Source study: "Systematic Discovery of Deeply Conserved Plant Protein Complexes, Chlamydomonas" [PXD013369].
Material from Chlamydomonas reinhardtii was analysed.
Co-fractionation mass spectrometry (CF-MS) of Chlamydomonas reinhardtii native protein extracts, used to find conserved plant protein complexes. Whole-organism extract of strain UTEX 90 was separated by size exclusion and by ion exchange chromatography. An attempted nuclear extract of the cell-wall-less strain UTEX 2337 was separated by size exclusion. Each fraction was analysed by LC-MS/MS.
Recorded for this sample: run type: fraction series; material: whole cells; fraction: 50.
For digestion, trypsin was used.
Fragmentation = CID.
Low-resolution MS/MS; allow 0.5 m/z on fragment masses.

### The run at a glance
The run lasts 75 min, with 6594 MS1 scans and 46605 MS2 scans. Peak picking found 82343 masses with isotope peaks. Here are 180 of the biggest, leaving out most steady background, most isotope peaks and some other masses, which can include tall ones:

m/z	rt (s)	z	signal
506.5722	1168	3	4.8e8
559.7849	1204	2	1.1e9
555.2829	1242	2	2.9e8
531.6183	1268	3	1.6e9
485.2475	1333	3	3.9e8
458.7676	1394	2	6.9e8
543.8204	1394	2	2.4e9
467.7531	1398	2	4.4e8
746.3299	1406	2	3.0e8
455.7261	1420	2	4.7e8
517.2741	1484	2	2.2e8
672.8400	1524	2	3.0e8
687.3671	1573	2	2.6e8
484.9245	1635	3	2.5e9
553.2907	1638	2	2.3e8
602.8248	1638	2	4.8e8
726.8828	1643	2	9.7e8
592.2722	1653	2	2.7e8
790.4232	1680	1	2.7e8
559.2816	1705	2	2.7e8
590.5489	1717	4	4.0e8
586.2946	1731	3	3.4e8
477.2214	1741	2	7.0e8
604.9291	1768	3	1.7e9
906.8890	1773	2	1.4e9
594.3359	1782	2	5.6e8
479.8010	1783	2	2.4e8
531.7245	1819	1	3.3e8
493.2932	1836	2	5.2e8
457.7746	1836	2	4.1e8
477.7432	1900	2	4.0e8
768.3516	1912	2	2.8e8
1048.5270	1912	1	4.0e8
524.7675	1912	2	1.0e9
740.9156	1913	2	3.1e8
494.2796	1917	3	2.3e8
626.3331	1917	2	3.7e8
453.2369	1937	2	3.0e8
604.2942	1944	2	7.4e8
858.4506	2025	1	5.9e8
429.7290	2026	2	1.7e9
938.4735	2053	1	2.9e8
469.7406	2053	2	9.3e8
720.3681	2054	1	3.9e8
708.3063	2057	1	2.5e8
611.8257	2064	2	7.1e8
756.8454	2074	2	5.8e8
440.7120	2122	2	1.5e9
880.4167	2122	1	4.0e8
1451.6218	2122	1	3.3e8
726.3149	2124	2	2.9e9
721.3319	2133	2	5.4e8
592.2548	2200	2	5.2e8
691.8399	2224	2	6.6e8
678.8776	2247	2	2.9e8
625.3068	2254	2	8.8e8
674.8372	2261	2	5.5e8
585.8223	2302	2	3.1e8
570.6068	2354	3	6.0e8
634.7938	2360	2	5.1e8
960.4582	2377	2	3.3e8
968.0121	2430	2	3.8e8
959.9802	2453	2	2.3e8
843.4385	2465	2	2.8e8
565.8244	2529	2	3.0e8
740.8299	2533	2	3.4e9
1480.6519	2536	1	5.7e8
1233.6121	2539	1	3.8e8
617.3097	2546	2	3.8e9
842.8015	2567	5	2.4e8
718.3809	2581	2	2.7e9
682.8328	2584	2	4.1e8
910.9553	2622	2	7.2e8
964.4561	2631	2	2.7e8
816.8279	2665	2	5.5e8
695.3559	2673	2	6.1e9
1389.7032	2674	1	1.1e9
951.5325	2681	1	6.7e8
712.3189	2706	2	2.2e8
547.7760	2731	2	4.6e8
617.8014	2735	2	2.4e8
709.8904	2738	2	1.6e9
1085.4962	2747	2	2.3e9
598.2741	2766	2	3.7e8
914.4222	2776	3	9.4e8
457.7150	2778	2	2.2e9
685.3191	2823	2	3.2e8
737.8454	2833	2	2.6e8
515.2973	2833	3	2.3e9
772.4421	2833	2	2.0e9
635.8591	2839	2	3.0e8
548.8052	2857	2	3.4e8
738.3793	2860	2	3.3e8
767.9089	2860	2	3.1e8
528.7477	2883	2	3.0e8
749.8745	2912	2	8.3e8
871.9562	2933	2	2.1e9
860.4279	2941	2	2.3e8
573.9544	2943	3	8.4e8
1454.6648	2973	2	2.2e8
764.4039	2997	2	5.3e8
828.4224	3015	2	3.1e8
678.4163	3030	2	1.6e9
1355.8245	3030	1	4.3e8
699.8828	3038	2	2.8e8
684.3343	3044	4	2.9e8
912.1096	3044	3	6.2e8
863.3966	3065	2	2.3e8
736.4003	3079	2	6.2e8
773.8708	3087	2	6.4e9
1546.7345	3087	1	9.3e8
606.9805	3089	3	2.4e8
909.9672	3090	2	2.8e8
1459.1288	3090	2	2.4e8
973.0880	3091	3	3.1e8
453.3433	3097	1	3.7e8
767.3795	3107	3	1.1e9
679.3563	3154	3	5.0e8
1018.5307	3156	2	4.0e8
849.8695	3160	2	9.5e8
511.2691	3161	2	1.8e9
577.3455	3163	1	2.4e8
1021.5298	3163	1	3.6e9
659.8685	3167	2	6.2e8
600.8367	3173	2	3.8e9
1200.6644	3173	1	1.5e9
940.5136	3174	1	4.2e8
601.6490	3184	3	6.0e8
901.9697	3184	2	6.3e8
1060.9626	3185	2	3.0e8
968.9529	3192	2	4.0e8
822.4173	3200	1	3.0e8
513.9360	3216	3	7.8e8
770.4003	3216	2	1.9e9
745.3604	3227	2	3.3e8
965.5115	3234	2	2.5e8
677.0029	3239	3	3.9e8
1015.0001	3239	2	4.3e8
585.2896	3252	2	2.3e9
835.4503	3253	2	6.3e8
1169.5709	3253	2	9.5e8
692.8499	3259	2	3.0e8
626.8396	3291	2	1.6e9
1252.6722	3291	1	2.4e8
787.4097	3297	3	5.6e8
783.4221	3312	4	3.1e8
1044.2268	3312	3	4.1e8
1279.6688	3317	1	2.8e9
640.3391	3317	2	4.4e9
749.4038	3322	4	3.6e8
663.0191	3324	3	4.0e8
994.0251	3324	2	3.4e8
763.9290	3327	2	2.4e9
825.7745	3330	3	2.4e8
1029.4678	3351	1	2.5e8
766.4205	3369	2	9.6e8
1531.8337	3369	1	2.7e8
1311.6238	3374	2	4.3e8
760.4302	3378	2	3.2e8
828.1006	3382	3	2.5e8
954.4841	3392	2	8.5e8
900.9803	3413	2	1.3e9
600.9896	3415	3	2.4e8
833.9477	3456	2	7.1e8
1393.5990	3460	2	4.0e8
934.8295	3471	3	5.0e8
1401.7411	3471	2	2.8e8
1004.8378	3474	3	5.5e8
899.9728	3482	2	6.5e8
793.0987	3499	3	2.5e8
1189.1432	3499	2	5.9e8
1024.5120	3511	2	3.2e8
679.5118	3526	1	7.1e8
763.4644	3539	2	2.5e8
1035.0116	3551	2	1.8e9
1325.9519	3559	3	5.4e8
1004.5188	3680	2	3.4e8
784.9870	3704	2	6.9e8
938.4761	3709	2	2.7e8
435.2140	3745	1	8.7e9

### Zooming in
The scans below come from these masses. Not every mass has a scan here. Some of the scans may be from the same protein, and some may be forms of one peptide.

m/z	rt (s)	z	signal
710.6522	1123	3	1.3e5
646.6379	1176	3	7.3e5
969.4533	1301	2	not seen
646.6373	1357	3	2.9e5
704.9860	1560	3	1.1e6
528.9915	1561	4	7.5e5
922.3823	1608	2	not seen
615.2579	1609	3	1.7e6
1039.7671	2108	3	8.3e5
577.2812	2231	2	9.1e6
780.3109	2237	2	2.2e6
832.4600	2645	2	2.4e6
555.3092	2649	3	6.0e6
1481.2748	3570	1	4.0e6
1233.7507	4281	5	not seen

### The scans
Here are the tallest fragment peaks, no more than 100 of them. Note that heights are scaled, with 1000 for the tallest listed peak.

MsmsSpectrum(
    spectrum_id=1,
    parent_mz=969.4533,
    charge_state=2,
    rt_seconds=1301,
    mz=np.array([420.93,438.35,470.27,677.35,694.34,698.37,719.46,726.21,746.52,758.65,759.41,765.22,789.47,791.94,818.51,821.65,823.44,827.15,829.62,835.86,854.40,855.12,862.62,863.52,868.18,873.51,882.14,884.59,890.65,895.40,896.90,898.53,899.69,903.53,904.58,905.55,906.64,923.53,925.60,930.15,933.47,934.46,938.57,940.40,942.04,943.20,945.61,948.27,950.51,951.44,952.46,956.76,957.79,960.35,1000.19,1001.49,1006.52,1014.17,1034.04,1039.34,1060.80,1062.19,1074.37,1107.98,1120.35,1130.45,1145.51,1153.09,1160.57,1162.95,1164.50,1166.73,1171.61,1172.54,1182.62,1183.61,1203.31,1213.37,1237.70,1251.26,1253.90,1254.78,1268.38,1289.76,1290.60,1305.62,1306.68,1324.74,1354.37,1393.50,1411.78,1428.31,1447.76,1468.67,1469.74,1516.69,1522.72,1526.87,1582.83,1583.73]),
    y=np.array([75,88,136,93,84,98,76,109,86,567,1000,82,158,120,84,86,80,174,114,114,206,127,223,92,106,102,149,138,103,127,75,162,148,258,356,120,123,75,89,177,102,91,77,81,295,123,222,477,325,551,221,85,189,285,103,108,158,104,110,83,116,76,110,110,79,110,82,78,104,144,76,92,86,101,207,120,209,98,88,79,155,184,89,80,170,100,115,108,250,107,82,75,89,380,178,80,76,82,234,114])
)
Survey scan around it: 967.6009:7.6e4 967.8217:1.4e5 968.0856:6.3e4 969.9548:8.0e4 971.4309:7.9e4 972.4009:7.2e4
Peak labels: 789.47: y(6), 904.58: y(7), 1182.62: y(9), 1324.74: y(11), 1411.78: y(12), 1582.83: y(15), 791.94: y(15)++, 898.53: y(18)++, 1305.62: b(15), 1001.49: y(8)-H2O, 1164.50: y(9)-H2O, 1306.68: y(11)-H2O, 470.27: b(7) or y(4), 1468.67: y(13) or b(16), 905.55: y(7) M+1, 1183.61: y(9) M+1, 1583.73: y(15) M+1
Proposed peptide: AAAAAGGGSAAYDDRYPPEK
Assignment confidence: 99%
Competing matches: none found

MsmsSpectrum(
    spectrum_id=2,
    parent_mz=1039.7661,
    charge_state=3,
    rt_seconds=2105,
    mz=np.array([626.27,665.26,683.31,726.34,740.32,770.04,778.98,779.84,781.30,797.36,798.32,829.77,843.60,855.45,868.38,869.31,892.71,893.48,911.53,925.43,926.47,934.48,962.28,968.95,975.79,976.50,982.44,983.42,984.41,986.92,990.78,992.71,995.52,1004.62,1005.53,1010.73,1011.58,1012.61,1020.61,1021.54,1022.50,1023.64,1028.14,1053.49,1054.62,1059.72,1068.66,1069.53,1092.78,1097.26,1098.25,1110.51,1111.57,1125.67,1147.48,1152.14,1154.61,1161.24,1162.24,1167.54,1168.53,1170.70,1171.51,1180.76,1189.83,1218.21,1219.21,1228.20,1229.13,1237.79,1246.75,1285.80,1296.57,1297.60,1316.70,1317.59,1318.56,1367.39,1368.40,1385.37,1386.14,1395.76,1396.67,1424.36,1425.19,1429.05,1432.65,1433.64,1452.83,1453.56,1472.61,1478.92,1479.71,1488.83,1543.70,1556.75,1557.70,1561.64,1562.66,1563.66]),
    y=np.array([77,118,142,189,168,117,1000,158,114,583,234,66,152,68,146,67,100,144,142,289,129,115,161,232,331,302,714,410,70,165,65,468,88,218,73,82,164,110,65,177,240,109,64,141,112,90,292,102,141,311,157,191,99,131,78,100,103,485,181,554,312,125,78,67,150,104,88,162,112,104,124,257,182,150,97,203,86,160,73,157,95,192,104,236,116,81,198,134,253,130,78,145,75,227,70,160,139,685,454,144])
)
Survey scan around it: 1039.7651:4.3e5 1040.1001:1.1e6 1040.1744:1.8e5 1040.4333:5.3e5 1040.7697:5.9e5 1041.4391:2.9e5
Peak labels: 626.27: y(6), 683.31: y(7), 740.32: y(8), 797.36: y(9), 868.38: y(10), 925.43: y(11), 982.44: y(12), 1053.49: y(13), 1110.51: y(14), 1167.54: y(15), 1296.57: y(16), 1556.75: y(18), 778.98: y(18)++, 843.60: y(19)++, 1170.70: y(24)++, 1228.20: y(25)++, 1285.80: y(26)++, 1395.76: y(28)++, 1424.36: y(29)++, 1452.83: y(30)++, 992.71: y(31)+++, 934.48: b(10), 1317.59: b(13), 1432.65: b(14), 1561.64: b(15), 829.77: b(16)++, 911.53: b(17)++, 975.79: b(18)++, 1004.62: b(19)++, 1068.66: b(21)++, 1097.26: b(22)++, 1125.67: b(23)++, 1161.24: b(24)++, 1218.21: b(26)++, 1246.75: b(27)++, 1385.37: b(30)++, 1429.05: b(31)++, 1543.70: b(15)-H2O, 798.32: y(9) M+1, 869.31: y(10) M+1, 926.47: y(11) M+1, 983.42: y(12) M+1, 1054.62: y(13) M+1, 1111.57: y(14) M+1, 1168.53: y(15) M+1, 1297.60: y(16) M+1, 1318.56: b(13) M+1, 1433.64: b(14) M+1, 1557.70: y(18) M+1, 1562.66: b(15) M+1
Proposed peptide: AAAGGGYDDRYGYDEPYEGGAGGAGGGGGYSSR
Assignment confidence: 99%
Competing matches: none found

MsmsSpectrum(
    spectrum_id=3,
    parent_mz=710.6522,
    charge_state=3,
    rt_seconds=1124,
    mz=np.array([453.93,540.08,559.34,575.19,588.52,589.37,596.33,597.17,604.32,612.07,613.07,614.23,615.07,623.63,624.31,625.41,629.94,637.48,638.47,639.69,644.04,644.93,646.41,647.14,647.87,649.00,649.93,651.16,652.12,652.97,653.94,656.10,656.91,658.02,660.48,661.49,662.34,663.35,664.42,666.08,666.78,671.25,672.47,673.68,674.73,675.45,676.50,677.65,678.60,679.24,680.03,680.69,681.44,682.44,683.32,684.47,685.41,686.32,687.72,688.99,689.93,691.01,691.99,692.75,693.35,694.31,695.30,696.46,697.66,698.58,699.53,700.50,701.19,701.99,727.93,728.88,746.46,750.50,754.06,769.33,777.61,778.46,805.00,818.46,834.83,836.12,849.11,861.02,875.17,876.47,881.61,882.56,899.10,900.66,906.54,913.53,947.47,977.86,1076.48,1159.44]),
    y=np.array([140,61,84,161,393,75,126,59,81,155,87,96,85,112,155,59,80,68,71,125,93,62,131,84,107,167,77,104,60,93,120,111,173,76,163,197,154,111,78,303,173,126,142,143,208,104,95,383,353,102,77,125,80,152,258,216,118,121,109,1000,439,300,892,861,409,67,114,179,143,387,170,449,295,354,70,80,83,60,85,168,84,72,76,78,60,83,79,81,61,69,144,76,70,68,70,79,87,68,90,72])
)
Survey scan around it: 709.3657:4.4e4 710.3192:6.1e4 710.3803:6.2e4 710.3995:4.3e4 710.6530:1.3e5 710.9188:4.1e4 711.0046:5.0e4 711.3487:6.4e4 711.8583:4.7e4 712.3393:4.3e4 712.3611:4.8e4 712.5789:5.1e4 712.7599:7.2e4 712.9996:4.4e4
Peak labels: 575.19: y(5), 818.46: y(8), 947.47: y(9), 1076.48: y(10), 680.69: y(12)++, 559.34: b(4), 769.33: b(6), 906.54: b(7), 453.93: b(7)++, 849.11: b(15)++, 913.53: b(16)++, 977.86: b(17)++
Proposed peptide: LRC(cam)EPLHM(ox)EEGADAAEER picked at isotope +1
Assignment confidence: 99%
Competing matches: none found

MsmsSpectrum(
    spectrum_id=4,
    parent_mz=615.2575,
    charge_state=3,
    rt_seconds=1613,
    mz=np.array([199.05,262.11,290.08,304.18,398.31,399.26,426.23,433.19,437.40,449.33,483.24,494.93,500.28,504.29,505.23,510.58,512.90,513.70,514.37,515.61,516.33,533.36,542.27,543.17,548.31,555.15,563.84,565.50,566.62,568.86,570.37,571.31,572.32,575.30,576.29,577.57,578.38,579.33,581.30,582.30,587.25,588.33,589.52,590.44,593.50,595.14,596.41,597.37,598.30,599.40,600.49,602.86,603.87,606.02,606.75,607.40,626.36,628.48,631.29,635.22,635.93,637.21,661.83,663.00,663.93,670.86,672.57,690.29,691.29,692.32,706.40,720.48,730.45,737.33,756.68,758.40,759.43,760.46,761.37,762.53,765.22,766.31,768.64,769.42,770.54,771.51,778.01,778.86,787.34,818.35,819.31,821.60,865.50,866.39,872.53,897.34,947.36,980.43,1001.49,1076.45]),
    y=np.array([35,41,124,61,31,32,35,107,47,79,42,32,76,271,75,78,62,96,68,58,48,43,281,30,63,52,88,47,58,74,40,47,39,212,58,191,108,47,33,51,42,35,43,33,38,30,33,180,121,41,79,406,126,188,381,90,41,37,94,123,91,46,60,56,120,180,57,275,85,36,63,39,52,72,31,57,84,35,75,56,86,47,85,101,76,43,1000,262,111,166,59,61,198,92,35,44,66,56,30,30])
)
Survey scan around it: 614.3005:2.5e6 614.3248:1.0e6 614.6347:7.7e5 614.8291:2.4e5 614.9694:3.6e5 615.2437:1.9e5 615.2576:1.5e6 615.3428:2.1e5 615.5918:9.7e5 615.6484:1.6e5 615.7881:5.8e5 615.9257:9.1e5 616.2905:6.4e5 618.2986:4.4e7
Peak labels: 304.18: y(2), 433.19: y(3), 504.29: y(4), 575.30: y(5), 690.29: y(6), 761.37: y(7), 818.35: y(8), 947.36: y(9), 1076.45: y(10), 778.01: y(14)++, 290.08: b(2), 500.28: b(4), 637.21: b(5), 897.34: b(7), 513.70: b(8)++, 542.27: b(9)++, 635.22: b(11)++, 670.86: b(12)++, 663.93: y(12)-H2O++, 262.11: a(2), 505.23: y(4) M+1, 576.29: y(5) M+1, 691.29: y(6) M+1, 819.31: y(8) M+1
Proposed peptide: C(cam)EPLHMEEGADAAEER
Assignment confidence: 99%
Competing matches: none found

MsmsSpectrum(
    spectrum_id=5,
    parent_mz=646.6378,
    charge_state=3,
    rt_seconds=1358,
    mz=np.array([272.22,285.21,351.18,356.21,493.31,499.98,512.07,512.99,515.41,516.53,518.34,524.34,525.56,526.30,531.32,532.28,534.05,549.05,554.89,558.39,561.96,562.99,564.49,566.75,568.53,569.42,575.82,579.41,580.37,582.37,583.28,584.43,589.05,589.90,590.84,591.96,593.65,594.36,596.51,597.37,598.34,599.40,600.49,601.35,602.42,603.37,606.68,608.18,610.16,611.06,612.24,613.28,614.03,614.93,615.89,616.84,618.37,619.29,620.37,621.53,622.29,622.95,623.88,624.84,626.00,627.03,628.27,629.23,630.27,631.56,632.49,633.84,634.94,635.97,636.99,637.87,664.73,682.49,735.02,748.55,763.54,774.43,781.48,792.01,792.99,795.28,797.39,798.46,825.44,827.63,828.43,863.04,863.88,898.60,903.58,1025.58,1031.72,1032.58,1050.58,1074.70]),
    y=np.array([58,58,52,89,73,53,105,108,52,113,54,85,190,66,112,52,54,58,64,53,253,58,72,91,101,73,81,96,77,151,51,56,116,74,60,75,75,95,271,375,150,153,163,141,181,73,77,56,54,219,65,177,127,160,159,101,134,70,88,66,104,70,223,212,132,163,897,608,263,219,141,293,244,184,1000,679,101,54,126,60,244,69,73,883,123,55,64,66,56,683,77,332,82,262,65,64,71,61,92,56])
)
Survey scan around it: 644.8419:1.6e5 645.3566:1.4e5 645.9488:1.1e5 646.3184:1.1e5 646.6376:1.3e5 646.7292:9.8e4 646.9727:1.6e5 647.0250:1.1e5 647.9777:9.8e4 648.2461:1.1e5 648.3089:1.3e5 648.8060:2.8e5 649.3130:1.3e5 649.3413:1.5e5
Peak labels: 763.54: y(14)++, 792.01: y(15)++, 827.63: y(16)++, 863.04: y(17)++, 898.60: y(18)++, 285.21: b(4), 356.21: b(5), 735.02: y(13)++ or b(16)++
Proposed peptide: AAAAAGGGSAAYDDRYPPEK
Assignment confidence: 90%
Competing matches: none found

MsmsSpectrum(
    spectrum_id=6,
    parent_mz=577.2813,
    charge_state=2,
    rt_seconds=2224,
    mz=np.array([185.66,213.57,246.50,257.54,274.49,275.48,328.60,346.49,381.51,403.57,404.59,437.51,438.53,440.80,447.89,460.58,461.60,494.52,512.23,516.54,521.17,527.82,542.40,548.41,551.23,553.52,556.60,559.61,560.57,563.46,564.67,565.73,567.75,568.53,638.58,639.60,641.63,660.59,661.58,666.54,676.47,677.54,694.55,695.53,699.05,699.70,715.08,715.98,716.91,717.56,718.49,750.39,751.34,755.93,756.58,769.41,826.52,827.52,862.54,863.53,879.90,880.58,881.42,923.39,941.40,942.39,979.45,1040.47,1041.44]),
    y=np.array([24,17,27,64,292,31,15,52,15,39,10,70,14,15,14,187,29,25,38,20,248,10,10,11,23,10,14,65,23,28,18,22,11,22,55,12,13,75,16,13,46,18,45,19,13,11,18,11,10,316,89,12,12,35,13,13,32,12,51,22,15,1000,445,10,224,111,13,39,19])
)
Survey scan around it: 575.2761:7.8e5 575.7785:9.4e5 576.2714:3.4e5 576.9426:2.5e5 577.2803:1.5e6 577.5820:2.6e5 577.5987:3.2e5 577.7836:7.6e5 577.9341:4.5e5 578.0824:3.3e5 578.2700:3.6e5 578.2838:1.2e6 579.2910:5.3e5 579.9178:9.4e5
Peak labels: 638.58: y(6), 826.52: y(8), 941.40: y(9), 568.53: prec-H2O++, 639.60: y(6) M+1, 827.52: y(8) M+1, 942.39: y(9) M+1
Proposed peptide: VIDGMSFEGAK
Assignment confidence: 90%
Competing matches: none found

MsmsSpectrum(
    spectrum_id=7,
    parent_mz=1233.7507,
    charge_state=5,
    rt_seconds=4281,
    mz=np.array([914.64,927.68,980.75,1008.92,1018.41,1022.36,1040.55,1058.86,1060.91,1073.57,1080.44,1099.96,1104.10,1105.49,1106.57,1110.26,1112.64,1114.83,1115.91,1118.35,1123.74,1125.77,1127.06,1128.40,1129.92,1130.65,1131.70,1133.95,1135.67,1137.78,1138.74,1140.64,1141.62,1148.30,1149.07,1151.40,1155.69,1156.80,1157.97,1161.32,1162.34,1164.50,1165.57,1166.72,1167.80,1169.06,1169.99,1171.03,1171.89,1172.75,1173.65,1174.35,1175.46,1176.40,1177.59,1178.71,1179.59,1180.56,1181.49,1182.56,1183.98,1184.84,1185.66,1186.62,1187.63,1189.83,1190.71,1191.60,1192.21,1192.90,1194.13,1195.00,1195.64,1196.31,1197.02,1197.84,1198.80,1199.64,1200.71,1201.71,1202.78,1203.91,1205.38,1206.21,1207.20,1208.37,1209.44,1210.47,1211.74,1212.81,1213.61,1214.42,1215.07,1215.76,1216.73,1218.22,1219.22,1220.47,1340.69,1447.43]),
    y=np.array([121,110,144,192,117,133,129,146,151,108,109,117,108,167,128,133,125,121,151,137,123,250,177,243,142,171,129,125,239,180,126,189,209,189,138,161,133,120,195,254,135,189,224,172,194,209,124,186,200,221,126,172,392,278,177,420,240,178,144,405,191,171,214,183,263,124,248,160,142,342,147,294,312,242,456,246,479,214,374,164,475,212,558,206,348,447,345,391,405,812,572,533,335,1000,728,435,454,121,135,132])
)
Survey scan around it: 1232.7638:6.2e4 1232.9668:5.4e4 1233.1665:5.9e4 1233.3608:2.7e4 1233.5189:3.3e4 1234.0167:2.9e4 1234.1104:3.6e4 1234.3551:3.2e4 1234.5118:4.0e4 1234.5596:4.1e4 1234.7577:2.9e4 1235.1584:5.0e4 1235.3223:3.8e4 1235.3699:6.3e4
Peak labels: -
Proposed peptide: no reliable match

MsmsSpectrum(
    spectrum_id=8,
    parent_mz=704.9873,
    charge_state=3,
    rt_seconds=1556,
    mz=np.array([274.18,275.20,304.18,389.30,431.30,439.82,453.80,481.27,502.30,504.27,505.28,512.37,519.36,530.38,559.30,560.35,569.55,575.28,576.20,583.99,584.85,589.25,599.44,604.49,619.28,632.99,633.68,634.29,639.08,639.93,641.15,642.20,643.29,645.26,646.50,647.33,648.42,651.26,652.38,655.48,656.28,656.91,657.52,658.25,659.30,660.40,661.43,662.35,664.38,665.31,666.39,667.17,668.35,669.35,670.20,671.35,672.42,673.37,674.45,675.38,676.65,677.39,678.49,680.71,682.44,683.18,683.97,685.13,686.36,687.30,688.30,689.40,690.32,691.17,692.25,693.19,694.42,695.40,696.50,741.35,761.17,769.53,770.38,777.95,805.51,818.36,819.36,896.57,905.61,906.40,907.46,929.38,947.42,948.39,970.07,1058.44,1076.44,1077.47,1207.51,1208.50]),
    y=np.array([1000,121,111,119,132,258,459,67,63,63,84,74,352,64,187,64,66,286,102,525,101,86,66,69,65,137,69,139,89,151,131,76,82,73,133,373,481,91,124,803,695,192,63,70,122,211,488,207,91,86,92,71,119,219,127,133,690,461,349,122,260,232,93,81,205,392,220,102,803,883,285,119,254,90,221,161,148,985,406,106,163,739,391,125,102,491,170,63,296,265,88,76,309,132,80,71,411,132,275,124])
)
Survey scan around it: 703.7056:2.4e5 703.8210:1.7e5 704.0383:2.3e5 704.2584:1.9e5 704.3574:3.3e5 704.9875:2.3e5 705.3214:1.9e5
Compared with scan 4, this peptide measures about 269.19 Da heavier. Shared peaks include scan 4's y(2), y(4), y(5), y(6), y(8), y(9), y(10) and y(14)++. Moved by the same mass, divided by the ion's charge: that scan's b(2) to 559.30 (b(4) here), b(8)++ to 648.42 (b(10)++ here), b(12)++ to 805.51 (b(14)++ here).
Peak labels: 304.18: y(2), 504.27: y(4), 575.28: y(5), 690.32: y(6), 818.36: y(8), 947.42: y(9), 1076.44: y(10), 1207.51: y(11), 604.49: y(11)++, 777.95: y(14)++, 559.30: b(4), 453.80: b(7)++, 519.36: b(8)++, 583.99: b(9)++, 648.42: b(10)++, 805.51: b(14)++, 905.61: b(16)++, 970.07: b(17)++, 647.33: b(17)+++, 929.38: y(9)-H2O, 1058.44: y(10)-H2O, 896.57: b(16)-H2O++, 560.35: b(4) M+1, 576.20: y(5) M+1, 691.17: y(6) M+1, 819.36: y(8) M+1, 948.39: y(9) M+1, 1077.47: y(10) M+1, 1208.50: y(11) M+1
Proposed peptide: LRC(cam)EPLHMEEGADAAEER
Assignment confidence: 99%
Competing matches: none found

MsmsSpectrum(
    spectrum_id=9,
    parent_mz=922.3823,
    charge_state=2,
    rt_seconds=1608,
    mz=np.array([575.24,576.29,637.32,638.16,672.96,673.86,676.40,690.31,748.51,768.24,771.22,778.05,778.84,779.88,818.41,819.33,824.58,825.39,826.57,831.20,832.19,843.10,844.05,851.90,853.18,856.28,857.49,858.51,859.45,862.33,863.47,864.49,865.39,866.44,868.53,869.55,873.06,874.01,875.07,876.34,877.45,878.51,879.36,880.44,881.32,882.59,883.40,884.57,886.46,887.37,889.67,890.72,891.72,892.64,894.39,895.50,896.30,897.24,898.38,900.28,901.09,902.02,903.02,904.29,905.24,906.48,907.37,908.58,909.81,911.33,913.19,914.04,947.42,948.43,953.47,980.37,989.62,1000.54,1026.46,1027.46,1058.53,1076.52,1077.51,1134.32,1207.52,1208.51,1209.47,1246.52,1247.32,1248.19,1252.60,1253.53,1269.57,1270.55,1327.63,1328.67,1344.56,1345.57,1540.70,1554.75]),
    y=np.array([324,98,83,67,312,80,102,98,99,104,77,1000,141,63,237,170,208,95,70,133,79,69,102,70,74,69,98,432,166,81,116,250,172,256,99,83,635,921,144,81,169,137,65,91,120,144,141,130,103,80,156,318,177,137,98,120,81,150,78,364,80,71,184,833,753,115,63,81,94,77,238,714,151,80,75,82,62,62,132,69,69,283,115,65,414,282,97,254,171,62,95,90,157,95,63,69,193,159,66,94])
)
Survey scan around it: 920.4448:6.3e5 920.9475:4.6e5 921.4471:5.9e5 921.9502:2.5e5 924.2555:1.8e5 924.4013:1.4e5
The same neutral mass as scan 4, in a different charge state and at about the same time. Shared peaks include scan 4's b(5), y(5), y(6), y(8), y(9), y(10) and y(14)++.
Peak labels: 575.24: y(5), 690.31: y(6), 818.41: y(8), 947.42: y(9), 1076.52: y(10), 1207.52: y(11), 1344.56: y(12), 672.96: y(12)++, 1554.75: y(14), 778.05: y(14)++, 637.32: b(5), 768.24: b(6), 1026.46: b(8), 1269.57: b(11), 1540.70: b(14), 1058.53: y(10)-H2O, 1327.63: y(12)-NH3, 576.29: y(5) M+1, 948.43: y(9) M+1, 1027.46: b(8) M+1, 1077.51: y(10) M+1, 1208.51: y(11) M+1, 1270.55: b(11) M+1, 1345.57: y(12) M+1
Proposed peptide: C(cam)EPLHMEEGADAAEER
Assignment confidence: 99%
Competing matches: none found

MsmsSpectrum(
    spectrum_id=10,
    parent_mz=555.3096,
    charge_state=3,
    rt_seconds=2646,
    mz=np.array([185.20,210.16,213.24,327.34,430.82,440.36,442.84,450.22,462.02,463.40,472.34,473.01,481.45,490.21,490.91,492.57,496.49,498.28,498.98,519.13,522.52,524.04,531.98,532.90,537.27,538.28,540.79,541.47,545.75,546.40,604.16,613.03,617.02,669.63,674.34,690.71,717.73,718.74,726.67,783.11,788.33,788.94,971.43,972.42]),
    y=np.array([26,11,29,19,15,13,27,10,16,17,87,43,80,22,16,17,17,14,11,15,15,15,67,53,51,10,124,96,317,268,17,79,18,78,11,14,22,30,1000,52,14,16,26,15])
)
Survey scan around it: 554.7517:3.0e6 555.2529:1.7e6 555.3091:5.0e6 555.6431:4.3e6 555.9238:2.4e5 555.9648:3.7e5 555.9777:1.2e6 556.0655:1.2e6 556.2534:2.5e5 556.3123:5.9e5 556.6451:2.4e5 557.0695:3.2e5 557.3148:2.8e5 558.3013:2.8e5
Peak labels: 442.84: y(7)++, 613.03: y(10)++, 669.63: y(11)++, 726.67: y(12)++, 783.11: y(13)++, 213.24: b(2), 185.20: a(2)
Proposed peptide: VINIQLVVDHETQR
Assignment confidence: 99%
Competing matches: none found

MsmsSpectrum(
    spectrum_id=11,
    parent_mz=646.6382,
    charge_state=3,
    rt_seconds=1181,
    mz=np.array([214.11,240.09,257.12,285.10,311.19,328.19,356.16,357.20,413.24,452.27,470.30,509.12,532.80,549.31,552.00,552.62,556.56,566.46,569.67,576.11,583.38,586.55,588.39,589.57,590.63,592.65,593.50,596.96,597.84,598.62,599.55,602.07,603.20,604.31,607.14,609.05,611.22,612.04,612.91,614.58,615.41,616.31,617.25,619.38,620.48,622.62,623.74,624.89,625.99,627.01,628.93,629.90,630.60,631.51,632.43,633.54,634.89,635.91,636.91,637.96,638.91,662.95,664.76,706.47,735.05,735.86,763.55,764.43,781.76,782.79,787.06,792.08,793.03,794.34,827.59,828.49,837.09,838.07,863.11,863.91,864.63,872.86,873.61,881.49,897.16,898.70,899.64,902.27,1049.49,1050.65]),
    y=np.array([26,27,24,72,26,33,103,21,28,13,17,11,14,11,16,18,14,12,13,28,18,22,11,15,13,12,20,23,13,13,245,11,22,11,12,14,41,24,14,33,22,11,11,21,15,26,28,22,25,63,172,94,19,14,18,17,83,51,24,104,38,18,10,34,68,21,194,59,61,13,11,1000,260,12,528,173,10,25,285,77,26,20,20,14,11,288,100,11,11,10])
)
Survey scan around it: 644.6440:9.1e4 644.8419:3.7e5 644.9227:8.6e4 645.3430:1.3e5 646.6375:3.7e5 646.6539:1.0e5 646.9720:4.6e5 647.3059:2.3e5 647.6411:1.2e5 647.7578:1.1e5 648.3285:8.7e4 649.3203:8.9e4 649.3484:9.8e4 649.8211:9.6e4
The same precursor as scan 5, but 3 min earlier. Recurring here: that scan's b(4), b(5), y(14)++, y(15)++, y(16)++, y(17)++ and y(18)++.
Peak labels: 706.47: y(12)++, 763.55: y(14)++, 792.08: y(15)++, 827.59: y(16)++, 863.11: y(17)++, 898.70: y(18)++, 599.55: y(18)+++, 214.11: b(3), 285.10: b(4), 356.16: b(5), 413.24: b(6), 357.20: b(5) M+1
Proposed peptide: AAAAAGGGSAAYDDRYPPEK
Assignment confidence: 99%
Competing matches: none found

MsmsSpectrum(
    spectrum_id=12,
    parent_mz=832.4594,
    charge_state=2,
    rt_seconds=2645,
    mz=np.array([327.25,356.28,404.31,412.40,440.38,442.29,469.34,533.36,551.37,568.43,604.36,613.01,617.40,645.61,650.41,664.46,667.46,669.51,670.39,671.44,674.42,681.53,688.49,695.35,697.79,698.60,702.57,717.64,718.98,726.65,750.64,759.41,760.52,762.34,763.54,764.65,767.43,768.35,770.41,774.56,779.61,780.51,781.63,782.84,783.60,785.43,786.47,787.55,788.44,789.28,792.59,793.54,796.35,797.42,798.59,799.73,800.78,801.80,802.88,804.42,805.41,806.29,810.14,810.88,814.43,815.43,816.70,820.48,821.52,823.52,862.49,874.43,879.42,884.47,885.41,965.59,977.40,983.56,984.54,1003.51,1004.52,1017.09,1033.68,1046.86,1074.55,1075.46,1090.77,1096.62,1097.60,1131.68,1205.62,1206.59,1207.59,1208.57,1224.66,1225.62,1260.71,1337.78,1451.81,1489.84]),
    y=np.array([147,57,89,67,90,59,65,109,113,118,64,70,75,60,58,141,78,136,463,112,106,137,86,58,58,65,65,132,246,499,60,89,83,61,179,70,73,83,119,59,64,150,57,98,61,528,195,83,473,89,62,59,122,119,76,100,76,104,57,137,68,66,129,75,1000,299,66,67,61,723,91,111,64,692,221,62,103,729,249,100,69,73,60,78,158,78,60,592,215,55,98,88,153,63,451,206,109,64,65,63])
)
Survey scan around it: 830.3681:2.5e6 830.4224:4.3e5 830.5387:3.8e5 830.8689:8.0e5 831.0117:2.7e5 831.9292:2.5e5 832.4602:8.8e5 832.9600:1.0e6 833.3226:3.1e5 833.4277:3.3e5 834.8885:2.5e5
Same neutral mass as scan 10, at another charge and at about the same time. Recurring here: scan 10's y(10)++, y(11)++ and y(12)++.
Peak labels: 404.31: y(3), 533.36: y(4), 670.39: y(5), 785.43: y(6), 884.47: y(7), 983.56: y(8), 1096.62: y(9), 1224.66: y(10), 613.01: y(10)++, 1337.78: y(11), 669.51: y(11)++, 1451.81: y(12), 726.65: y(12)++, 327.25: b(3), 440.38: b(4), 568.43: b(5), 681.53: b(6), 780.51: b(7), 1131.68: b(10), 1260.71: b(11), 1489.84: b(13), 767.43: y(6)-H2O, 768.35: y(6)-NH3, 965.59: y(8)-H2O, 551.37: b(5)-NH3, 664.46: b(6)-NH3, 763.54: b(7)-NH3, 862.49: b(8)-NH3, 412.40: a(4), 823.52: prec-H2O++, 671.44: y(5) M+1, 764.65: b(7)-NH3 M+1, 781.63: b(7) M+1, 786.47: y(6) M+1, 885.41: y(7) M+1, 984.54: y(8) M+1, 1097.60: y(9) M+1, 1225.62: y(10) M+1
Proposed peptide: VINIQLVVDHETQR
Assignment confidence: 99%
Competing matches: none found

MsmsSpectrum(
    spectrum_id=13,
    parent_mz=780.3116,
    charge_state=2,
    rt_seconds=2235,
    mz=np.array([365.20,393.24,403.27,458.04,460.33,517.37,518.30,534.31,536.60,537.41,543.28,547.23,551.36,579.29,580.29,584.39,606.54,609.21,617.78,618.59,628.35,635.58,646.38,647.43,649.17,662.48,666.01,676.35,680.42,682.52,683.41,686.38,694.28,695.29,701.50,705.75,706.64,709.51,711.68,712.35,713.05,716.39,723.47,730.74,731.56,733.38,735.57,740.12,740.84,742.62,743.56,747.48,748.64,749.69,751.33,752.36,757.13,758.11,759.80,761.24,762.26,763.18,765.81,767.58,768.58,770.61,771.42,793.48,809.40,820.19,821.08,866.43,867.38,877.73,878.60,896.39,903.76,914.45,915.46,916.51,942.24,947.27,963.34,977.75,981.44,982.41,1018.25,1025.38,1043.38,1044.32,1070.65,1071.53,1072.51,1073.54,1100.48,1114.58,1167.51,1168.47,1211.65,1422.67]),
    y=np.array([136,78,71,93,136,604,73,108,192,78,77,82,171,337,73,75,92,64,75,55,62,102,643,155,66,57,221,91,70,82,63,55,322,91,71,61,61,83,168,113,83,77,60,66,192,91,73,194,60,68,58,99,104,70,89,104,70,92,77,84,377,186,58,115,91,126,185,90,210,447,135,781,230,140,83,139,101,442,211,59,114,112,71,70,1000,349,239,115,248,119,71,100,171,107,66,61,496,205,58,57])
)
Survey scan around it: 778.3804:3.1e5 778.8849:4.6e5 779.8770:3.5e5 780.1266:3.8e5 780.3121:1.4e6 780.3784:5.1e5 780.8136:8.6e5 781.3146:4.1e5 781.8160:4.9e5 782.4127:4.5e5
Peak labels: 403.27: y(5), 460.33: y(6), 517.37: y(7), 646.38: y(8), 809.40: y(9), 866.43: y(10), 981.44: y(11), 1167.51: y(12), 584.39: y(12)++, 666.01: y(13)++, 393.24: b(4), 579.29: b(5), 694.28: b(6), 751.33: b(7), 914.45: b(8), 1043.38: b(9), 1100.48: b(10), 628.35: y(8)-H2O, 676.35: b(6)-H2O, 733.38: b(7)-H2O, 896.39: b(8)-H2O, 1025.38: b(9)-H2O, 365.20: a(4), 551.36: a(5), 771.42: prec-H2O++, 518.30: y(7) M+1, 580.29: b(5) M+1, 647.43: y(8) M+1, 695.29: b(6) M+1, 867.38: y(10) M+1, 915.46: b(8) M+1, 982.41: y(11) M+1, 1044.32: b(9) M+1, 1168.47: y(12) M+1
Proposed peptide: GGDYWDGYEGGGGGGR
Assignment confidence: 99%
Competing matches: none found

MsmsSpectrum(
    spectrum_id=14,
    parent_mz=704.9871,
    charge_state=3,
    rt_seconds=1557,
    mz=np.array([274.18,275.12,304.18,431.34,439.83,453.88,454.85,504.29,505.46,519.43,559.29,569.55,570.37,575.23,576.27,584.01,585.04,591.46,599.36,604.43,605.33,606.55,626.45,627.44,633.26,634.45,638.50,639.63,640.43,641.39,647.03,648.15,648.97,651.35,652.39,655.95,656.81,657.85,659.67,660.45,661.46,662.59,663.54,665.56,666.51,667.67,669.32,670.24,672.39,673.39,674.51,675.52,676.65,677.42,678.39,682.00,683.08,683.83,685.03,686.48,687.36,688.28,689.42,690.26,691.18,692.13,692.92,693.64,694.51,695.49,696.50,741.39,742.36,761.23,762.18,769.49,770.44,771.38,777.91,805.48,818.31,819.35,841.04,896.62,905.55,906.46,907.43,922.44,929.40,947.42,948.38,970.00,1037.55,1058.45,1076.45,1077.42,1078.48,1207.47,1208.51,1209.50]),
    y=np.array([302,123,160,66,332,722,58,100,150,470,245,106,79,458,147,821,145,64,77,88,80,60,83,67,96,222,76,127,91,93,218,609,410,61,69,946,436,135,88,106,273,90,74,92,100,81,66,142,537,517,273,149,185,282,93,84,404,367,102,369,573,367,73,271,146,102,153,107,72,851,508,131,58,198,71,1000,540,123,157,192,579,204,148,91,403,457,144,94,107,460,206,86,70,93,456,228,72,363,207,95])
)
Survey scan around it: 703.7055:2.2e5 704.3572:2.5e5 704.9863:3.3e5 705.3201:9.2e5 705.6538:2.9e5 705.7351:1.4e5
Same precursor as scan 8 and at about the same time. The peaks in common include that scan's y(5), y(6), y(8), y(9), y(10), y(11), y(11)++ and y(14)++.
Peak labels: 304.18: y(2), 504.29: y(4), 575.23: y(5), 690.26: y(6), 818.31: y(8), 947.42: y(9), 1076.45: y(10), 1207.47: y(11), 604.43: y(11)++, 777.91: y(14)++, 922.44: y(16)++, 559.29: b(4), 769.49: b(6), 906.46: b(7), 453.88: b(7)++, 1037.55: b(8), 519.43: b(8)++, 584.01: b(9)++, 648.15: b(10)++, 805.48: b(14)++, 841.04: b(15)++, 905.55: b(16)++, 970.00: b(17)++, 741.39: a(6), 576.27: y(5) M+1, 691.18: y(6) M+1, 770.44: b(6) M+1, 819.35: y(8) M+1, 907.43: b(7) M+1, 948.38: y(9) M+1, 1077.42: y(10) M+1, 1208.51: y(11) M+1
Proposed peptide: LRC(cam)EPLHMEEGADAAEER
Assignment confidence: 99%
Competing matches: none found

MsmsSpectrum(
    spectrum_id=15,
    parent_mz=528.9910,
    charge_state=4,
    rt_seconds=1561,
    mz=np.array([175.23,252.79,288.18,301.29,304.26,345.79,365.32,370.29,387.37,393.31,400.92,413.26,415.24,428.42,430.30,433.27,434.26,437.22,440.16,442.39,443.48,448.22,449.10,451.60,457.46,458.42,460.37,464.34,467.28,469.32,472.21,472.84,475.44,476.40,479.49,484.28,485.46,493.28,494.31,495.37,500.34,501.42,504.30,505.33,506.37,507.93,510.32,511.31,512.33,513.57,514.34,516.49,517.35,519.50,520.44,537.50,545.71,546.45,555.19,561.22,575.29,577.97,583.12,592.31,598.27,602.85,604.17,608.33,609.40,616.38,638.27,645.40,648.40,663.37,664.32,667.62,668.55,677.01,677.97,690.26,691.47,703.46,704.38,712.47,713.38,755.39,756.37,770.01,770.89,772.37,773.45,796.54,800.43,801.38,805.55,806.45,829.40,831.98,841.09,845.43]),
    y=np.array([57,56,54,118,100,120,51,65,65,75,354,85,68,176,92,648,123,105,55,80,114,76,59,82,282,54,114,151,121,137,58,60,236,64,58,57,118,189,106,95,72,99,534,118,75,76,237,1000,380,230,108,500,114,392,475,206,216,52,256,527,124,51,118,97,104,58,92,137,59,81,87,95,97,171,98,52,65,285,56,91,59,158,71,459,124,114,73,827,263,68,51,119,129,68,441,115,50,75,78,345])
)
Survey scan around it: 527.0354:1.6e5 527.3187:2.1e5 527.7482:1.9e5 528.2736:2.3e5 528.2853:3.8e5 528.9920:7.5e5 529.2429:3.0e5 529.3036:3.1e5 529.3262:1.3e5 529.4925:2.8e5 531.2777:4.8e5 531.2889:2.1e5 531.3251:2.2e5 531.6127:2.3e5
The same neutral mass as scan 14, at another charge and at about the same time. Recurring here: that scan's b(8)++, b(10)++, b(14)++, b(15)++, y(2), y(4), y(5) and y(6).
Peak labels: 175.23: y(1), 304.26: y(2), 433.27: y(3), 504.30: y(4), 575.29: y(5), 690.26: y(6), 430.30: b(3), 519.50: b(8)++, 648.40: b(10)++, 677.01: b(11)++, 712.47: b(12)++, 770.01: b(13)++, 805.55: b(14)++, 841.09: b(15)++, 561.22: b(15)+++, 415.24: y(3)-H2O, 638.27: b(5)-H2O, 604.17: y(11)++ or b(16)+++, 434.26: y(3) M+1, 505.33: y(4) M+1
Proposed peptide: LRC(cam)EPLHMEEGADAAEER
Assignment confidence: 99%
Competing matches: none found

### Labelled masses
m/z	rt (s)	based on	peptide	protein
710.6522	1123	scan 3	LRC(cam)EPLHM(ox)EEGADAAEER picked at isotope +1	RRM domain-containing protein (A0A2K3E0V2)
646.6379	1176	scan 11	AAAAAGGGSAAYDDRYPPEK	RRM domain-containing protein (A0A2K3E0V2)
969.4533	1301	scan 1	AAAAAGGGSAAYDDRYPPEK	RRM domain-containing protein (A0A2K3E0V2)
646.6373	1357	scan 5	AAAAAGGGSAAYDDRYPPEK	RRM domain-containing protein (A0A2K3E0V2)
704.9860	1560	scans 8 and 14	LRC(cam)EPLHMEEGADAAEER	RRM domain-containing protein (A0A2K3E0V2)
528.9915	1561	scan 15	LRC(cam)EPLHMEEGADAAEER	RRM domain-containing protein (A0A2K3E0V2)
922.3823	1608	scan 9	C(cam)EPLHMEEGADAAEER	RRM domain-containing protein (A0A2K3E0V2)
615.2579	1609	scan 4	C(cam)EPLHMEEGADAAEER	RRM domain-containing protein (A0A2K3E0V2)
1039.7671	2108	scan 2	AAAGGGYDDRYGYDEPYEGGAGGAGGGGGYSSR	RRM domain-containing protein (A0A2K3E0V2)
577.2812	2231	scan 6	VIDGMSFEGAK	RRM domain-containing protein (A0A2K3E0V2)
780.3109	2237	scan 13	GGDYWDGYEGGGGGGR	RRM domain-containing protein (A0A2K3E0V2)
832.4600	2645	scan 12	VINIQLVVDHETQR	RRM domain-containing protein (A0A2K3E0V2)
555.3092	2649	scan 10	VINIQLVVDHETQR	RRM domain-containing protein (A0A2K3E0V2)
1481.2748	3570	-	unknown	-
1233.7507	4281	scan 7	unknown	-

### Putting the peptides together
- Scans 1, 2, 3, 4, 5, 6, 8, 9, 10, 11, 12, 13, 14 and 15: 7 peptides of RRM domain-containing protein (CHLRE_02g084750v5, A0A2K3E0V2). These scans cover residues 80-93, 231-259, 309-341, 358-377 and 580-595 of its 802 residues.